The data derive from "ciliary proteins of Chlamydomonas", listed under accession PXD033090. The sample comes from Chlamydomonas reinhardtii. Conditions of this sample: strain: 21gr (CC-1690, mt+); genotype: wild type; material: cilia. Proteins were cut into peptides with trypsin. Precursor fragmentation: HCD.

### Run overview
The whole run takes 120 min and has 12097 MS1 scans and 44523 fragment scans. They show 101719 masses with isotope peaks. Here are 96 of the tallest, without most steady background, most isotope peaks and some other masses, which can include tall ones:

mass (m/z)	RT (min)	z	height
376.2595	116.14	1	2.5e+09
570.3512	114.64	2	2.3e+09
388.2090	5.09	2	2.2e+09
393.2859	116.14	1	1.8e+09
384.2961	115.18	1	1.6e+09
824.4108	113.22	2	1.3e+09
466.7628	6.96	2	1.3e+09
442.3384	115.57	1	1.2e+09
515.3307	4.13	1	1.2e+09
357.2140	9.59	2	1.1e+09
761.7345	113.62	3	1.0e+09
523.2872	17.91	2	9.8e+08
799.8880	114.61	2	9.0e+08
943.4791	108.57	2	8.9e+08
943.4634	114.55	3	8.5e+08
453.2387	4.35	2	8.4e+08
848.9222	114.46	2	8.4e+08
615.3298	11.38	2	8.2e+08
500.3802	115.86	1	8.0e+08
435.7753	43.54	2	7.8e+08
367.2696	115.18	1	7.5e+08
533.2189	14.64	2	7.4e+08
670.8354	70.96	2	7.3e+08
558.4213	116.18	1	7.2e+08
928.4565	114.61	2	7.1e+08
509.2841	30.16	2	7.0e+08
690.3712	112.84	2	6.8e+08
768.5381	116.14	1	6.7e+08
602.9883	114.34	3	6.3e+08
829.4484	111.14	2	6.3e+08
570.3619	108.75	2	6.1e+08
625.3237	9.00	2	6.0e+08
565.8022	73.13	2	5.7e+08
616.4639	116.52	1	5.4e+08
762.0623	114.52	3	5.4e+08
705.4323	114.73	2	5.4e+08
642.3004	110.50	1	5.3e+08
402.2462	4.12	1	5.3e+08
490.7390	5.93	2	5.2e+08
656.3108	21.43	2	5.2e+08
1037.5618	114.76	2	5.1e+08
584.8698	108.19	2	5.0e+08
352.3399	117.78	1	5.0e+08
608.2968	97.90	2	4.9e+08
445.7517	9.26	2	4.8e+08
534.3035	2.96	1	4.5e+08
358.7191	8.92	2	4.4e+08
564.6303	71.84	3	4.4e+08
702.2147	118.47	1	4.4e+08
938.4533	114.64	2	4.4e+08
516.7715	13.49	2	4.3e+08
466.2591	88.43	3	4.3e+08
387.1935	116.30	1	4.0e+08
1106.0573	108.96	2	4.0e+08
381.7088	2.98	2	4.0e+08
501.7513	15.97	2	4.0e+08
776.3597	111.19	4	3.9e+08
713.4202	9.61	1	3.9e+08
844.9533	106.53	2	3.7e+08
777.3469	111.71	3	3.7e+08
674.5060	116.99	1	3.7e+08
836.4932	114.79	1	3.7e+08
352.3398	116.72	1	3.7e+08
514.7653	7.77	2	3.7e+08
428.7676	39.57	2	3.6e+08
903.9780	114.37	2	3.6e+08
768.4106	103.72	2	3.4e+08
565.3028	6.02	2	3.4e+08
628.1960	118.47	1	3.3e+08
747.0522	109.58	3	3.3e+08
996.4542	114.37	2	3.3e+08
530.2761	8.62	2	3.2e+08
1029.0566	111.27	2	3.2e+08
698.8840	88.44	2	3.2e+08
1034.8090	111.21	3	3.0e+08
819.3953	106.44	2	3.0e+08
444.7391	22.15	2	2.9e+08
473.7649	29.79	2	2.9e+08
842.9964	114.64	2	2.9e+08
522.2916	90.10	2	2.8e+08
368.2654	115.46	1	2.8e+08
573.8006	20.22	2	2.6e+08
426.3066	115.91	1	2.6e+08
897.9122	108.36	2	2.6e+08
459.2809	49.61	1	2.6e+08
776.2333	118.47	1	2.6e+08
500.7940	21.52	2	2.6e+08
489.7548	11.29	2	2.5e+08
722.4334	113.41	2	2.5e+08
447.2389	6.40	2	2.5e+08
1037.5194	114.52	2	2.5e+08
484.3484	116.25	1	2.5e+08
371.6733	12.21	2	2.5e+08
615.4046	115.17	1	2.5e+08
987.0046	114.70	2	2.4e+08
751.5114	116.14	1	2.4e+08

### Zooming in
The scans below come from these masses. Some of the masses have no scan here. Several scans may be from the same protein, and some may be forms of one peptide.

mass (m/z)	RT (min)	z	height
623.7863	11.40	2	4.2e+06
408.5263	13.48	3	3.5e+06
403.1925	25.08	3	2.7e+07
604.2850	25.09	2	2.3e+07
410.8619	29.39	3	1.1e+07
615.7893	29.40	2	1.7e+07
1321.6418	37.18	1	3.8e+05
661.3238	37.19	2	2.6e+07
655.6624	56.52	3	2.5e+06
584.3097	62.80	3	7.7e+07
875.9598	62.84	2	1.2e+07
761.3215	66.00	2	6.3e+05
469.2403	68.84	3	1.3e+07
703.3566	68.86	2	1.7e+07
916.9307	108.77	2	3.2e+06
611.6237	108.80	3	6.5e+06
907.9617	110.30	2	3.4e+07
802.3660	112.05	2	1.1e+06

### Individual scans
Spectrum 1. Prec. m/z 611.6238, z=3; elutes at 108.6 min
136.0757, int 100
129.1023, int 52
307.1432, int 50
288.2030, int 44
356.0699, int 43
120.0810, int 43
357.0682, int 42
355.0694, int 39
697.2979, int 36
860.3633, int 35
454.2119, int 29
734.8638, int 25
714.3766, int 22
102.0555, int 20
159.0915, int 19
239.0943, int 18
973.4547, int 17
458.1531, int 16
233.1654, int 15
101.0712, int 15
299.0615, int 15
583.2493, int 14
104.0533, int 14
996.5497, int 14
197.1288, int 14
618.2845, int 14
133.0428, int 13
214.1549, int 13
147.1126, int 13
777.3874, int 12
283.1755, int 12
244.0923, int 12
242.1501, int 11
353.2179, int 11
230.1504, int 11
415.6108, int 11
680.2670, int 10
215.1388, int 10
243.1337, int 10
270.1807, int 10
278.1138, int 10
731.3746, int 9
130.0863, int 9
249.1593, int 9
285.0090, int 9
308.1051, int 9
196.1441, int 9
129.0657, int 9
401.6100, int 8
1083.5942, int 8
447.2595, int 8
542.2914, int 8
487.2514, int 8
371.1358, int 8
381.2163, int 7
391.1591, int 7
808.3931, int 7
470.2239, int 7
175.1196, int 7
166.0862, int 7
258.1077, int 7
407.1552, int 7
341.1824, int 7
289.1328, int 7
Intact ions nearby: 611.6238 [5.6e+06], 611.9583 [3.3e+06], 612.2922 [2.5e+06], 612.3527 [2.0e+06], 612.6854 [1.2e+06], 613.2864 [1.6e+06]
First choice: TKEQMLELYNEFC(+57.02)K
Posterior probability: 99%
Source protein: phosphopyruvate hydratase (CHLRE_12g513200v5, A8JH98)
Peak labels:
* 101.0712 = Q immonium
* 102.0555 = E immonium
* 104.0533 = M immonium
* 120.0810 = F immonium
* 129.1023 = y1-H2O
* 130.0863 = y1-NH3
* 133.0428 = C(cam) immonium
* 136.0757 = Y immonium
* 147.1126 = y1
* 230.1504 = b2
* 289.1328 = y2-H2O
* 307.1432 = y2
* 341.1824 = b3-H2O
* 391.1591 = int. NEF
* 407.1552 = int. YNE
* 454.2119 = y3
* 470.2239 = b4-NH3
* 487.2514 = b4
* 583.2493 = y4
* 618.2845 = b5
* 680.2670 = y5-NH3
* 697.2979 = y5
* 731.3746 = b6
* 860.3633 = y6
* 973.4547 = y7

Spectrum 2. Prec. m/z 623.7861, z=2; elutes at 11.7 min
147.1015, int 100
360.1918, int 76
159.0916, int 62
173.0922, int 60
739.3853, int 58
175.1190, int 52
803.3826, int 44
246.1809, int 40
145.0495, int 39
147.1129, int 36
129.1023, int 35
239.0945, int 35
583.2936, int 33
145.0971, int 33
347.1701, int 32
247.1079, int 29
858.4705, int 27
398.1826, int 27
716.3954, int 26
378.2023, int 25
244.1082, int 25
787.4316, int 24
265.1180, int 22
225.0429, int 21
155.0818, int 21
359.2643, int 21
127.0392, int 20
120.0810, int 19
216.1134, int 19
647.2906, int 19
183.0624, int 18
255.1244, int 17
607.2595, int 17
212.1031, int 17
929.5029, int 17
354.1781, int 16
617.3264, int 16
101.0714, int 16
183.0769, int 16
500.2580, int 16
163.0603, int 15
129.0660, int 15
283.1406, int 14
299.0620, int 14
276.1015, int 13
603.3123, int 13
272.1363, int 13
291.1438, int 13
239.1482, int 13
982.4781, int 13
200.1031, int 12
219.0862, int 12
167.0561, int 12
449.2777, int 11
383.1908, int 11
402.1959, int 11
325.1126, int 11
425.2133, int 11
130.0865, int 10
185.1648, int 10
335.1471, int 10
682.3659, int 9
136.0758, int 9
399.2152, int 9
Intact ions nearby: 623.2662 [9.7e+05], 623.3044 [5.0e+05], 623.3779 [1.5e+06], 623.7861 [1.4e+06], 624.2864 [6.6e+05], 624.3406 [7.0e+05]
First choice: EAGWGVM(+15.99)TSHR
Posterior probability: 99%
Source protein: phosphopyruvate hydratase (CHLRE_12g513200v5, A8JH98)
Peak labels:
* 159.0916 = W immonium
* 173.0922 = a2
* 175.1190 = y1
* 183.0769 = b2-H2O
* 402.1959 = y7(2+)
* 500.2580 = y4
* 583.2936 = y5-CH4SO
* 647.2906 = y5
* 682.3659 = y6-CH4SO
* 739.3853 = y7-CH4SO
* 803.3826 = y7

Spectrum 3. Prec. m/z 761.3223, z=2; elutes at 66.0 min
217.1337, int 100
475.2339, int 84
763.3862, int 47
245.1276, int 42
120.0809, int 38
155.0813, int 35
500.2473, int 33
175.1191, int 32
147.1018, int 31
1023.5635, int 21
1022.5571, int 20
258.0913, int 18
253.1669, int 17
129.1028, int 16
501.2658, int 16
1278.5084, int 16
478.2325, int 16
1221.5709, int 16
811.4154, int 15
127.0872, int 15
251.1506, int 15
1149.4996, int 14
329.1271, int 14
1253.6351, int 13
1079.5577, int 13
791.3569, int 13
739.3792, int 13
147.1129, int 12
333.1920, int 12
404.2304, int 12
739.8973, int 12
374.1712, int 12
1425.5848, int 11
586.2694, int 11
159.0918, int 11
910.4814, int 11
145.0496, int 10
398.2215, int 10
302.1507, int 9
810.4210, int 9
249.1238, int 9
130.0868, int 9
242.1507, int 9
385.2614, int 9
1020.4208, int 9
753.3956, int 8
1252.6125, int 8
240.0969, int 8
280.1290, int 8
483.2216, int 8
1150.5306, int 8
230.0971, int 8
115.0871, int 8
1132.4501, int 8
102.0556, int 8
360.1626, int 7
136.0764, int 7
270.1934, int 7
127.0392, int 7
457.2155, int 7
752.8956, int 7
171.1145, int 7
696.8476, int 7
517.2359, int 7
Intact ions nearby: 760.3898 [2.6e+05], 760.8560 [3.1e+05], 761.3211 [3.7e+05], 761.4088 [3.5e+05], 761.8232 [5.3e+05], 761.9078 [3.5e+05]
First choice: PFEQDDWEPC(+57.02)AK
Posterior probability: 80%
Alternative assignments: something else - 20%
Source protein: phosphopyruvate hydratase (CHLRE_12g513200v5, A8JH98), if the peptide is right
Peak labels:
* 102.0556 = E immonium
* 120.0809 = F immonium
* 129.1028 = y1-H2O
* 130.0868 = y1-NH3
* 147.1129 = y1
* 159.0918 = W immonium
* 217.1337 = a2
* 245.1276 = b2
* 329.1271 = int. PC(+57.02)A
* 374.1712 = b3
* 475.2339 = y4
* 586.2694 = y5-H2O

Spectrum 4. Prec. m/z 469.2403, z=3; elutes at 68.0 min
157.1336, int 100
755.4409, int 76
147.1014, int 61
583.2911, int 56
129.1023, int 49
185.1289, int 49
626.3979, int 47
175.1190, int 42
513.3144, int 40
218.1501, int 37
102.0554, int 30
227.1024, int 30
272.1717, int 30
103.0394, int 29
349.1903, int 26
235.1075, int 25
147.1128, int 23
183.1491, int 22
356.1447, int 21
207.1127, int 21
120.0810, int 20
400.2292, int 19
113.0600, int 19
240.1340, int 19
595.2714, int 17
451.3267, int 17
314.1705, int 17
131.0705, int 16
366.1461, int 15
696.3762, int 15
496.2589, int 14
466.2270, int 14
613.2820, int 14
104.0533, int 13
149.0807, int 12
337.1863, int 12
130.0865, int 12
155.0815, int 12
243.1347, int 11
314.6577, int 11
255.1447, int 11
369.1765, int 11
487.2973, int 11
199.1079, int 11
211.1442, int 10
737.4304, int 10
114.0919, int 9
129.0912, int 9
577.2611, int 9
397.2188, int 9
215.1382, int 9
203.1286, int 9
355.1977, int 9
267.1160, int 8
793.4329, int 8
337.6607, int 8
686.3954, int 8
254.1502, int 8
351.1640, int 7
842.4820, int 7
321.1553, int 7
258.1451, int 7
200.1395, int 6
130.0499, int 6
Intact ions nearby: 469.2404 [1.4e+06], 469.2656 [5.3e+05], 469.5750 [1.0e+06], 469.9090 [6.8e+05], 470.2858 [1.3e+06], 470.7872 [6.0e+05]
First choice: EKPEEPLSFMAK
Posterior probability: 99%
Source protein: phosphopyruvate hydratase (CHLRE_12g513200v5, A8JH98)
Peak labels:
* 102.0554 = a1
* 104.0533 = M immonium
* 120.0810 = F immonium
* 129.1023 = y1-H2O
* 130.0865 = y1-NH3
* 147.1128 = y1
* 200.1395 = y2-H2O
* 218.1501 = y2
* 240.1340 = b2-H2O
* 258.1451 = b2
* 337.1863 = b3-H2O
* 349.1903 = y3
* 355.1977 = b3
* 356.1447 = int. PEE
* 366.1461 = int. SFM
* 397.2188 = y7(2+)
* 466.2270 = b4-H2O
* 496.2589 = y4
* 583.2911 = y5
* 595.2714 = b5-H2O
* 613.2820 = b5
* 696.3762 = y6
* 793.4329 = y7

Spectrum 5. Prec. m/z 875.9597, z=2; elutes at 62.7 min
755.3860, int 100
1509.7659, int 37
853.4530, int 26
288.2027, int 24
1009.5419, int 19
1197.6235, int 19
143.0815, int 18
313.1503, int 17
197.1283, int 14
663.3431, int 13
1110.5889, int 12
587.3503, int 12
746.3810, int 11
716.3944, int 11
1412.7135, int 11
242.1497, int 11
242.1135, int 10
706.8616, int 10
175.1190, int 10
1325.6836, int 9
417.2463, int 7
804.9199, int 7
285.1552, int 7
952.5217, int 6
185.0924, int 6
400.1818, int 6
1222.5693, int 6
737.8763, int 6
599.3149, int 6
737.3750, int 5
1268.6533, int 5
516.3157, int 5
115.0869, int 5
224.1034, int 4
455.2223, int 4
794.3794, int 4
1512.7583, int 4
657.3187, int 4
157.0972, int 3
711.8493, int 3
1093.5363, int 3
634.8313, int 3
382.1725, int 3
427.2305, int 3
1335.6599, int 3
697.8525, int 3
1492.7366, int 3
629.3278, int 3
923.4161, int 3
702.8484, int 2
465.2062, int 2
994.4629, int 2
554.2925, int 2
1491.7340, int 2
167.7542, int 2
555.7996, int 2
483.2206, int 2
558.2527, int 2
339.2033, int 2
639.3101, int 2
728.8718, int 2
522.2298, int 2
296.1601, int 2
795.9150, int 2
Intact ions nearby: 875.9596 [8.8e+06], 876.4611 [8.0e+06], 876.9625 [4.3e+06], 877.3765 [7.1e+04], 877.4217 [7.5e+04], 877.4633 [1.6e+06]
First choice: AAVPSGASTGVHEAVELR
Posterior probability: 99%
Source protein: phosphopyruvate hydratase (CHLRE_12g513200v5, A8JH98)
Peak labels:
* 115.0869 = a2
* 143.0815 = b2
* 157.0972 = int. GV
* 175.1190 = y1
* 185.0924 = int. PS
* 197.1283 = int. VP
* 224.1034 = int. PSG-H2O
* 242.1135 = int. PSG
* 242.1497 = b3
* 288.2027 = y2
* 313.1503 = int. PSGA
* 339.2033 = b4
* 400.1818 = int. PSGAS
* 417.2463 = y3
* 516.3157 = y4
* 554.2925 = b7
* 555.7996 = y10(2+)
* 587.3503 = y5
* 599.3149 = y11(2+)
* 634.8313 = y12(2+)
* 663.3431 = y13(2+)
* 697.8525 = y14-H2O(2+)
* 706.8616 = y14(2+)
* 716.3944 = y6
* 746.3810 = y15-H2O(2+)
* 755.3860 = y15(2+)
* 795.9150 = y16-H2O(2+)
* 804.9199 = y16(2+)
* 853.4530 = y7
* 952.5217 = y8
* 1009.5419 = y9
* 1110.5889 = y10
* 1197.6235 = y11
* 1268.6533 = y12
* 1325.6836 = y13
* 1412.7135 = y14
* 1492.7366 = y15-NH3
* 1509.7659 = y15

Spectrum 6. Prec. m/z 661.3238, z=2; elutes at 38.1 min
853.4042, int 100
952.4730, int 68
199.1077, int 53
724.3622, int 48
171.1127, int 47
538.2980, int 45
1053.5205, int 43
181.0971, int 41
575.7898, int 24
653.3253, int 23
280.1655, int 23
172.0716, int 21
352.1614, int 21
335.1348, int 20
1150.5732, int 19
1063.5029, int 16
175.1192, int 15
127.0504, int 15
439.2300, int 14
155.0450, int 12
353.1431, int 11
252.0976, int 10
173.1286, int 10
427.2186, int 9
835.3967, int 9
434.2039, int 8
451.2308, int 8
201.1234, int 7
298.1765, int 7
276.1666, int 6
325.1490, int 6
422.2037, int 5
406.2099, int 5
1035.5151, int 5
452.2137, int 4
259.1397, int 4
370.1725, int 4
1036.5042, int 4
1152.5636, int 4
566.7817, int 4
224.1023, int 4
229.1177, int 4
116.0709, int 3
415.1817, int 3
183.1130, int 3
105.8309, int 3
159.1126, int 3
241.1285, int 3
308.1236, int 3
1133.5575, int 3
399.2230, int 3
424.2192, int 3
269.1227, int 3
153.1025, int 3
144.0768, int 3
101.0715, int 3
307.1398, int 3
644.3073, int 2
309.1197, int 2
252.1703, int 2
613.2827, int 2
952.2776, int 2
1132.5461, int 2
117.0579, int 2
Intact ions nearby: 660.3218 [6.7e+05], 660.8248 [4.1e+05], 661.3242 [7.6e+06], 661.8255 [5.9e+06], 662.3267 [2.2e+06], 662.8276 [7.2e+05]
First choice: GNPTVEADVYTR
Posterior probability: 99%
Source protein: phosphopyruvate hydratase (CHLRE_12g513200v5, A8JH98)
Peak labels:
* 144.0768 = a2
* 155.0450 = b2-NH3
* 171.1127 = int. PT-CO
* 172.0716 = b2
* 173.1286 = int. TV-CO
* 175.1192 = y1
* 181.0971 = int. PT-H2O
* 183.1130 = int. TV-H2O
* 199.1077 = int. PT
* 201.1234 = int. TV
* 229.1177 = int. VE
* 241.1285 = a3
* 252.0976 = b3-NH3
* 259.1397 = y2-NH3
* 269.1227 = b3
* 276.1666 = y2
* 280.1655 = int. PTV-H2O
* 298.1765 = int. PTV
* 352.1614 = b4-H2O
* 353.1431 = b4-NH3
* 370.1725 = b4
* 415.1817 = int. VEAD
* 422.2037 = y3-NH3
* 427.2186 = int. PTVE
* 439.2300 = y3
* 451.2308 = b5-H2O
* 452.2137 = b5-NH3
* 538.2980 = y4
* 566.7817 = y10-H2O(2+)
* 575.7898 = y10(2+)
* 613.2827 = int. PTVEAD
* 653.3253 = y5
* 724.3622 = y6
* 835.3967 = y7-H2O
* 853.4042 = y7
* 952.4730 = y8
* 1035.5151 = y9-H2O
* 1053.5205 = y9
* 1150.5732 = y10

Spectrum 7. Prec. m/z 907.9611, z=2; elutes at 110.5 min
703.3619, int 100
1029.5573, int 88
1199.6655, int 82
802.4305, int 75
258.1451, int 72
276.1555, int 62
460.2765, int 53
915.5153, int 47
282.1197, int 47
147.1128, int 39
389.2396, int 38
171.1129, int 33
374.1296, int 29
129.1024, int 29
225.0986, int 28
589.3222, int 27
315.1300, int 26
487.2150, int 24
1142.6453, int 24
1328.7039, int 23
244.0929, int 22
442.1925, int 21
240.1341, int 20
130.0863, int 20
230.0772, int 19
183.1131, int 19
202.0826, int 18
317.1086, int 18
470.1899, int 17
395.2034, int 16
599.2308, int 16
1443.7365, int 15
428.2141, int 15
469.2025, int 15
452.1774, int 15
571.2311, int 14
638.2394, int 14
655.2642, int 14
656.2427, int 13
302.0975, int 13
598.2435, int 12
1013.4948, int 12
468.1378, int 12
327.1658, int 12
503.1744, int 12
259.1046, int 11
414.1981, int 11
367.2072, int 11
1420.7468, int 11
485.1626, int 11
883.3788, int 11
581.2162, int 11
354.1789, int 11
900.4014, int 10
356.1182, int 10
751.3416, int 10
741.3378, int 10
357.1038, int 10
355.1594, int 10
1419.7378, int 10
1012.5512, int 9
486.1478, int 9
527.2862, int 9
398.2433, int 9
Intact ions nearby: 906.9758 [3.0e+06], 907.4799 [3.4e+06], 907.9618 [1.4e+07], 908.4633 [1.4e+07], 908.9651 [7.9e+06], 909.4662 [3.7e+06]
First choice: IGSNDEGLNLVNEAIEK
Posterior probability: 99%
Source protein: phosphopyruvate hydratase (CHLRE_12g513200v5, A8JH98)
Peak labels:
* 129.1024 = y1-H2O
* 130.0863 = y1-NH3
* 147.1128 = y1
* 171.1129 = b2
* 202.0826 = int. SN
* 230.0772 = int. ND
* 240.1341 = b3-H2O
* 244.0929 = int. NE
* 258.1451 = b3
* 259.1046 = int. GSN
* 276.1555 = y2
* 302.0975 = int. DEG
* 315.1300 = int. NEA
* 317.1086 = int. SND
* 354.1789 = b4-H2O
* 355.1594 = b4-NH3
* 374.1296 = int. GSND
* 389.2396 = y3
* 398.2433 = int. GLNL
* 414.1981 = int. EGLN
* 428.2141 = int. NEAI
* 460.2765 = y4
* 469.2025 = b5-H2O
* 470.1899 = b5-NH3
* 487.2150 = b5
* 589.3222 = y5
* 598.2435 = b6-H2O
* 599.2308 = b6-NH3
* 655.2642 = b7-H2O
* 703.3619 = y6
* 802.4305 = y7
* 883.3788 = b9-NH3
* 900.4014 = b9
* 915.5153 = y8
* 1013.4948 = b10
* 1029.5573 = y9
* 1142.6453 = y10
* 1199.6655 = y11
* 1328.7039 = y12
* 1443.7365 = y13

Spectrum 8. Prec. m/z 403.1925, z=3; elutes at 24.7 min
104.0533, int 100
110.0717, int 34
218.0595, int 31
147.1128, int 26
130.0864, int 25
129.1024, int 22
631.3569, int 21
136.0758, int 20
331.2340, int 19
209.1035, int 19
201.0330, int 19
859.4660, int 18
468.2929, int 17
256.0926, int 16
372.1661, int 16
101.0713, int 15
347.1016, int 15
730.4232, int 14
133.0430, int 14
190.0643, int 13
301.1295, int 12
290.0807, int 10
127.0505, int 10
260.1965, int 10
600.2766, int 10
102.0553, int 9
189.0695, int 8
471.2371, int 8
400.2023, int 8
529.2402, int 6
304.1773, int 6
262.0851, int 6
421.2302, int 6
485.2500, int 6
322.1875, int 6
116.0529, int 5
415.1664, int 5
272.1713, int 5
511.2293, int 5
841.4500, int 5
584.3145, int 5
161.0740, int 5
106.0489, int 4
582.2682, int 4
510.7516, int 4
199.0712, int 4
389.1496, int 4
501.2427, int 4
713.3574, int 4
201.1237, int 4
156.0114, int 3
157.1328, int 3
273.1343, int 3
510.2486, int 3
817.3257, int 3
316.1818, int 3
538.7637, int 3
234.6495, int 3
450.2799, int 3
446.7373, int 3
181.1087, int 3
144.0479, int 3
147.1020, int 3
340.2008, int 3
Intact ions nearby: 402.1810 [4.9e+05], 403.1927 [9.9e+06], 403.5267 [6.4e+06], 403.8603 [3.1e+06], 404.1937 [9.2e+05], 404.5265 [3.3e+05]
First choice: MGC(+57.02)EVYHALK
Posterior probability: 99%
Source protein: phosphopyruvate hydratase (CHLRE_12g513200v5, A8JH98)
Peak labels:
* 102.0553 = E immonium
* 104.0533 = M immonium
* 110.0717 = H immonium
* 129.1024 = y1-H2O
* 130.0864 = y1-NH3
* 133.0430 = C(cam) immonium
* 136.0758 = Y immonium
* 147.1128 = y1
* 161.0740 = a2
* 181.1087 = int. HA-CO
* 189.0695 = b2
* 190.0643 = int. GC(+57.02)-CO
* 209.1035 = int. HA
* 218.0595 = int. GC(+57.02)
* 234.6495 = y4(2+)
* 260.1965 = y2
* 262.0851 = int. C(+57.02)E-CO
* 273.1343 = int. YH-CO
* 290.0807 = int. C(+57.02)E
* 301.1295 = int. YH
* 316.1818 = y5(2+)
* 322.1875 = int. HAL
* 331.2340 = y3
* 347.1016 = int. GC(+57.02)E
* 372.1661 = int. YHA
* 389.1496 = int. C(+57.02)EV
* 421.2302 = y7-H2O(2+)
* 450.2799 = y4-H2O
* 468.2929 = y4
* 471.2371 = int. VYHA
* 485.2500 = int. YHAL
* 501.2427 = y8-H2O(2+)
* 510.2486 = y8(2+)
* 529.2402 = int. EVYH
* 538.7637 = y9(2+)
* 631.3569 = y5
* 730.4232 = y6
* 841.4500 = y7-H2O
* 859.4660 = y7

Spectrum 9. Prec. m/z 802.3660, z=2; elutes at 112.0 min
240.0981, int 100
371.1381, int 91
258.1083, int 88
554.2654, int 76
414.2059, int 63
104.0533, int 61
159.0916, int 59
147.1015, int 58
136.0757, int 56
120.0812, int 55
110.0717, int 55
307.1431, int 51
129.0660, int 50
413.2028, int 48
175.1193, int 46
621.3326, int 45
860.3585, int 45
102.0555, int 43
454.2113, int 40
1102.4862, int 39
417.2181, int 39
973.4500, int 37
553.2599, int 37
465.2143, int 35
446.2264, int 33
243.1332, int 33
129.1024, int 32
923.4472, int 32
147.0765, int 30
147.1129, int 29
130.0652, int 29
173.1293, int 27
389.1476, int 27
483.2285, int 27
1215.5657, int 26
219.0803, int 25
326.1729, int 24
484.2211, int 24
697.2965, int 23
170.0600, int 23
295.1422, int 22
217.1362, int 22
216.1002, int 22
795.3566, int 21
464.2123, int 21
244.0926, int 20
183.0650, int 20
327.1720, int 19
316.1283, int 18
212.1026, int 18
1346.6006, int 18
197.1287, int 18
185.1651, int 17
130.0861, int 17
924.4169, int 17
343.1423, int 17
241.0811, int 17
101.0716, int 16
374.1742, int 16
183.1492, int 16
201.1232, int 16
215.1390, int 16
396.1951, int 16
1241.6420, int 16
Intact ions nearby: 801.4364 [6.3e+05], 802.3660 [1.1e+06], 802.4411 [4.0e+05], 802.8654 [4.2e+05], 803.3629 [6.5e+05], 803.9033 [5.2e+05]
Against scan 1, the neutral mass is about 229.13 Da lighter. The peaks in common include that scan's y1, y2, y3, y5, y6 and y7. Shifted by that mass: scan 1's b5 to 389.1476 (b3 here).
First choice: EQMLELYNEFC(+57.02)K
Posterior probability: 99%
Source protein: phosphopyruvate hydratase (CHLRE_12g513200v5, A8JH98)
Peak labels:
* 101.0716 = Q immonium
* 102.0555 = a1
* 104.0533 = M immonium
* 120.0812 = F immonium
* 129.1024 = y1-H2O
* 130.0861 = y1-NH3
* 136.0757 = Y immonium
* 147.1129 = y1
* 215.1390 = int. LE-CO
* 240.0981 = b2-H2O
* 241.0811 = b2-NH3
* 243.1332 = int. LE
* 244.0926 = int. NE
* 258.1083 = b2
* 307.1431 = y2
* 371.1381 = b3-H2O
* 374.1742 = int. MLE
* 389.1476 = b3
* 454.2113 = y3
* 484.2211 = b4-H2O
* 697.2965 = y5
* 860.3585 = y6
* 973.4500 = y7
* 1102.4862 = y8
* 1215.5657 = y9
* 1346.6006 = y10

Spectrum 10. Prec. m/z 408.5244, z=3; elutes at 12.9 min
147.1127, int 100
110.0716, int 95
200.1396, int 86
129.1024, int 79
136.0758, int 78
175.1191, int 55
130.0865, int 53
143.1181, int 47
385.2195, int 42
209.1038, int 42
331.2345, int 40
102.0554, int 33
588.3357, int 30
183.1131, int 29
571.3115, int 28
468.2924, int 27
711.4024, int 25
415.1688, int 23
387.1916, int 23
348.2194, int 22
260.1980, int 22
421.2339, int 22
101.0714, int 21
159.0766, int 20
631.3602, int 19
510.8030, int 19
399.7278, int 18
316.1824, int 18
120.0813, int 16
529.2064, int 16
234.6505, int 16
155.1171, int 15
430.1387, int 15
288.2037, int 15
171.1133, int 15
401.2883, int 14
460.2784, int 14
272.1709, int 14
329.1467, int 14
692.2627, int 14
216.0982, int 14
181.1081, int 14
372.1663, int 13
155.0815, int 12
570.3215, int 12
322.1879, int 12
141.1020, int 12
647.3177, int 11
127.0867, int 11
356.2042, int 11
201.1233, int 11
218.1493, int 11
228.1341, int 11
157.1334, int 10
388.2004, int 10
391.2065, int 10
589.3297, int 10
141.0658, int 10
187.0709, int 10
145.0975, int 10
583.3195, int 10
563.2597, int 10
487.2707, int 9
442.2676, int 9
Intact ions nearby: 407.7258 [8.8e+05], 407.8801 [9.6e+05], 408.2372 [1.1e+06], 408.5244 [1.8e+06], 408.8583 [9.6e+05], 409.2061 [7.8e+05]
Compared with scan 8, the neutral mass is about 16.00 Da heavier. Recurring here: scan 8's y1, y2, y3, y4, y4(2+), y5 and y5(2+).
First choice: M(+15.99)GC(+57.02)EVYHALK
Posterior probability: 99%
Source protein: phosphopyruvate hydratase (CHLRE_12g513200v5, A8JH98)
Peak labels:
* 102.0554 = E immonium
* 110.0716 = H immonium
* 129.1024 = y1-H2O
* 130.0865 = y1-NH3
* 136.0758 = Y immonium
* 141.0658 = b2-CH4SO
* 147.1127 = y1
* 234.6505 = y4(2+)
* 260.1980 = y2
* 316.1824 = y5(2+)
* 322.1879 = int. HAL
* 331.2345 = y3
* 372.1663 = int. YHA
* 387.1916 = precursor-CH4SO(3+)
* 421.2339 = y7-H2O(2+)
* 430.1387 = b4-CH4SO
* 468.2924 = y4
* 529.2064 = b5-CH4SO
* 631.3602 = y5

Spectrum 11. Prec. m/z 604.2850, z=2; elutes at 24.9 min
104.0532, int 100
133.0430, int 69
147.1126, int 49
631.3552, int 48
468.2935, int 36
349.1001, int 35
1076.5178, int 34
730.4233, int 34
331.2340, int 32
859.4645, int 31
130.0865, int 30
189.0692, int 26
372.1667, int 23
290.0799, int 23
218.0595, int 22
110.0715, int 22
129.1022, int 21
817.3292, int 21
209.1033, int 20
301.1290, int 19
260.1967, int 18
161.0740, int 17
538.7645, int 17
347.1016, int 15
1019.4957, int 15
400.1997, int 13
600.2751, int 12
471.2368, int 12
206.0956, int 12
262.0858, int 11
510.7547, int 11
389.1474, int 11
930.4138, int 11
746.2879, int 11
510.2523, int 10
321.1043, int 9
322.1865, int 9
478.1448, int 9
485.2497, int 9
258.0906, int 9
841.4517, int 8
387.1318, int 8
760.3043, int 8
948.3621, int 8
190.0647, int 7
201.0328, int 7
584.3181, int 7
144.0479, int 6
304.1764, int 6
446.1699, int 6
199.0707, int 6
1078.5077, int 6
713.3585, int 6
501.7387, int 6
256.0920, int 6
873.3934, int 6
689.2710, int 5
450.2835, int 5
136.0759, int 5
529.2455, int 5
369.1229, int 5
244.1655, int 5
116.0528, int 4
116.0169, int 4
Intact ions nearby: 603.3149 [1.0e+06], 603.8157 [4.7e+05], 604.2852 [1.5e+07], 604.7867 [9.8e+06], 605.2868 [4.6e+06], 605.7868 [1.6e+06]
Same neutral mass as scan 8, at another charge and at about the same time. Recurring here: that scan's y2, y3, y4, y5, y6, y7, y8(2+) and y9(2+).
First choice: MGC(+57.02)EVYHALK
Posterior probability: 99%
Source protein: phosphopyruvate hydratase (CHLRE_12g513200v5, A8JH98)
Peak labels:
* 104.0532 = M immonium
* 110.0715 = H immonium
* 129.1022 = y1-H2O
* 130.0865 = y1-NH3
* 133.0430 = C(cam) immonium
* 136.0759 = Y immonium
* 147.1126 = y1
* 161.0740 = a2
* 189.0692 = b2
* 190.0647 = int. GC(+57.02)-CO
* 209.1033 = int. HA
* 218.0595 = int. GC(+57.02)
* 260.1967 = y2
* 262.0858 = int. C(+57.02)E-CO
* 290.0799 = int. C(+57.02)E
* 301.1290 = int. YH
* 321.1043 = a3
* 322.1865 = int. HAL
* 331.2340 = y3
* 347.1016 = int. GC(+57.02)E
* 349.1001 = b3
* 372.1667 = int. YHA
* 389.1474 = int. C(+57.02)EV
* 400.1997 = int. VYH
* 446.1699 = int. GC(+57.02)EV
* 450.2835 = y4-H2O
* 468.2935 = y4
* 471.2368 = int. VYHA
* 478.1448 = b4
* 485.2497 = int. YHAL
* 501.7387 = y8-NH3(2+)
* 510.2523 = y8(2+)
* 510.7547 = y8(2+) iso1
* 538.7645 = y9(2+)
* 631.3552 = y5
* 730.4233 = y6
* 841.4517 = y7-H2O
* 859.4645 = y7
* 948.3621 = b8
* 1019.4957 = y8
* 1076.5178 = y9

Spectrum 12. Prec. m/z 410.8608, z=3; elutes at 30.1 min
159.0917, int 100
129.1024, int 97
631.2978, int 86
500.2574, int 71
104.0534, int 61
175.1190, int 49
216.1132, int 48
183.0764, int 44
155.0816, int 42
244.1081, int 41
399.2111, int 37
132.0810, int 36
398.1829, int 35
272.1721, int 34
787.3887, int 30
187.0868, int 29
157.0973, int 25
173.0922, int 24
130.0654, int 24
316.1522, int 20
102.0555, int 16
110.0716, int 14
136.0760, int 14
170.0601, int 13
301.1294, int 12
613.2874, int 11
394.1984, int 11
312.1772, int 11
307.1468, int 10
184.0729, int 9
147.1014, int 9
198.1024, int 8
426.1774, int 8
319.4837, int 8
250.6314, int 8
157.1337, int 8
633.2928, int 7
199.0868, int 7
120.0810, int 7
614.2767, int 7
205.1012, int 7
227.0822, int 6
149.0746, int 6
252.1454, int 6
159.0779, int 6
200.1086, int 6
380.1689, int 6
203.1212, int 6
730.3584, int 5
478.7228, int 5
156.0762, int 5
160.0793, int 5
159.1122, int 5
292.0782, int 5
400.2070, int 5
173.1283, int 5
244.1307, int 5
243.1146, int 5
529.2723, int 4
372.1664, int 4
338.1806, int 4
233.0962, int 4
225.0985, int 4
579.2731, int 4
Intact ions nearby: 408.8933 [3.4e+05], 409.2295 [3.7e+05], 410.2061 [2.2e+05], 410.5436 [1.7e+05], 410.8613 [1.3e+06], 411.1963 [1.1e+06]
Against scan 2, this peptide measures about 16.00 Da lighter. The peaks in common include scan 2's y1 and y4. Shifted by that mass, divided by the ion's charge: that scan's y5 to 631.2978, y7 to 787.3887, y7(2+) to 394.1984.
First choice: EAGWGVMTSHR
Posterior probability: 99%
Source protein: phosphopyruvate hydratase (CHLRE_12g513200v5, A8JH98)
Peak labels:
* 102.0555 = a1
* 104.0534 = M immonium
* 110.0716 = H immonium
* 129.1024 = int. GV-CO
* 157.0973 = int. GV
* 159.0917 = W immonium
* 173.0922 = a2
* 175.1190 = y1
* 183.0764 = b2-H2O
* 200.1086 = y3(2+)
* 205.1012 = int. MT-CO
* 216.1132 = int. GW-CO
* 225.0985 = int. SH
* 233.0962 = int. MT
* 244.1081 = int. GW
* 250.6314 = y4(2+)
* 301.1294 = int. GWG
* 307.1468 = y5-H2O(2+)
* 312.1772 = y2
* 316.1522 = y5(2+)
* 372.1664 = int. AGWG
* 394.1984 = y7(2+)
* 399.2111 = y3
* 426.1774 = b4-H2O
* 478.7228 = y8-NH3(2+)
* 500.2574 = y4
* 613.2874 = y5-H2O
* 614.2767 = y5-NH3
* 631.2978 = y5
* 787.3887 = y7

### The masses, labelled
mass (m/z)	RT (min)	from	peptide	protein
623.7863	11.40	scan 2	EAGWGVM(+15.99)TSHR	phosphopyruvate hydratase (A8JH98)
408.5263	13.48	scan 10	M(+15.99)GC(+57.02)EVYHALK	phosphopyruvate hydratase (A8JH98)
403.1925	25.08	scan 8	MGC(+57.02)EVYHALK	phosphopyruvate hydratase (A8JH98)
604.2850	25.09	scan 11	MGC(+57.02)EVYHALK	phosphopyruvate hydratase (A8JH98)
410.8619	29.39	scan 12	EAGWGVMTSHR	phosphopyruvate hydratase (A8JH98)
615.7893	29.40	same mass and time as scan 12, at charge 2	EAGWGVMTSHR	phosphopyruvate hydratase (A8JH98)
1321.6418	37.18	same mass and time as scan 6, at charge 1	GNPTVEADVYTR	phosphopyruvate hydratase (A8JH98)
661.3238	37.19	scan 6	GNPTVEADVYTR	phosphopyruvate hydratase (A8JH98)
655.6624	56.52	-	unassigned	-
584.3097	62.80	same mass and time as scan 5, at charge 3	AAVPSGASTGVHEAVELR	phosphopyruvate hydratase (A8JH98)
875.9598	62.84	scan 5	AAVPSGASTGVHEAVELR	phosphopyruvate hydratase (A8JH98)
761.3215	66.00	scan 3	PFEQDDWEPC(+57.02)AK (uncertain)	phosphopyruvate hydratase (A8JH98), if the peptide is right
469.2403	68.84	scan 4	EKPEEPLSFMAK	phosphopyruvate hydratase (A8JH98)
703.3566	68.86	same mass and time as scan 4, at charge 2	EKPEEPLSFMAK	phosphopyruvate hydratase (A8JH98)
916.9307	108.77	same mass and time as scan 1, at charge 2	TKEQMLELYNEFC(+57.02)K	phosphopyruvate hydratase (A8JH98)
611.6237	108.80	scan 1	TKEQMLELYNEFC(+57.02)K	phosphopyruvate hydratase (A8JH98)
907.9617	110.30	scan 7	IGSNDEGLNLVNEAIEK	phosphopyruvate hydratase (A8JH98)
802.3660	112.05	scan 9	EQMLELYNEFC(+57.02)K	phosphopyruvate hydratase (A8JH98)

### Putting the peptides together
- Scans 1, 2, 4, 5, 6, 7, 8, 9, 10, 11 and 12: 8 peptides of phosphopyruvate hydratase (CHLRE_12g513200v5, A8JH98). These scans cover residues 26-37, 60-71, 77-94, 226-235, 259-275, 316-329 and 406-416 of its 477 residues. Scan 3 may belong here too.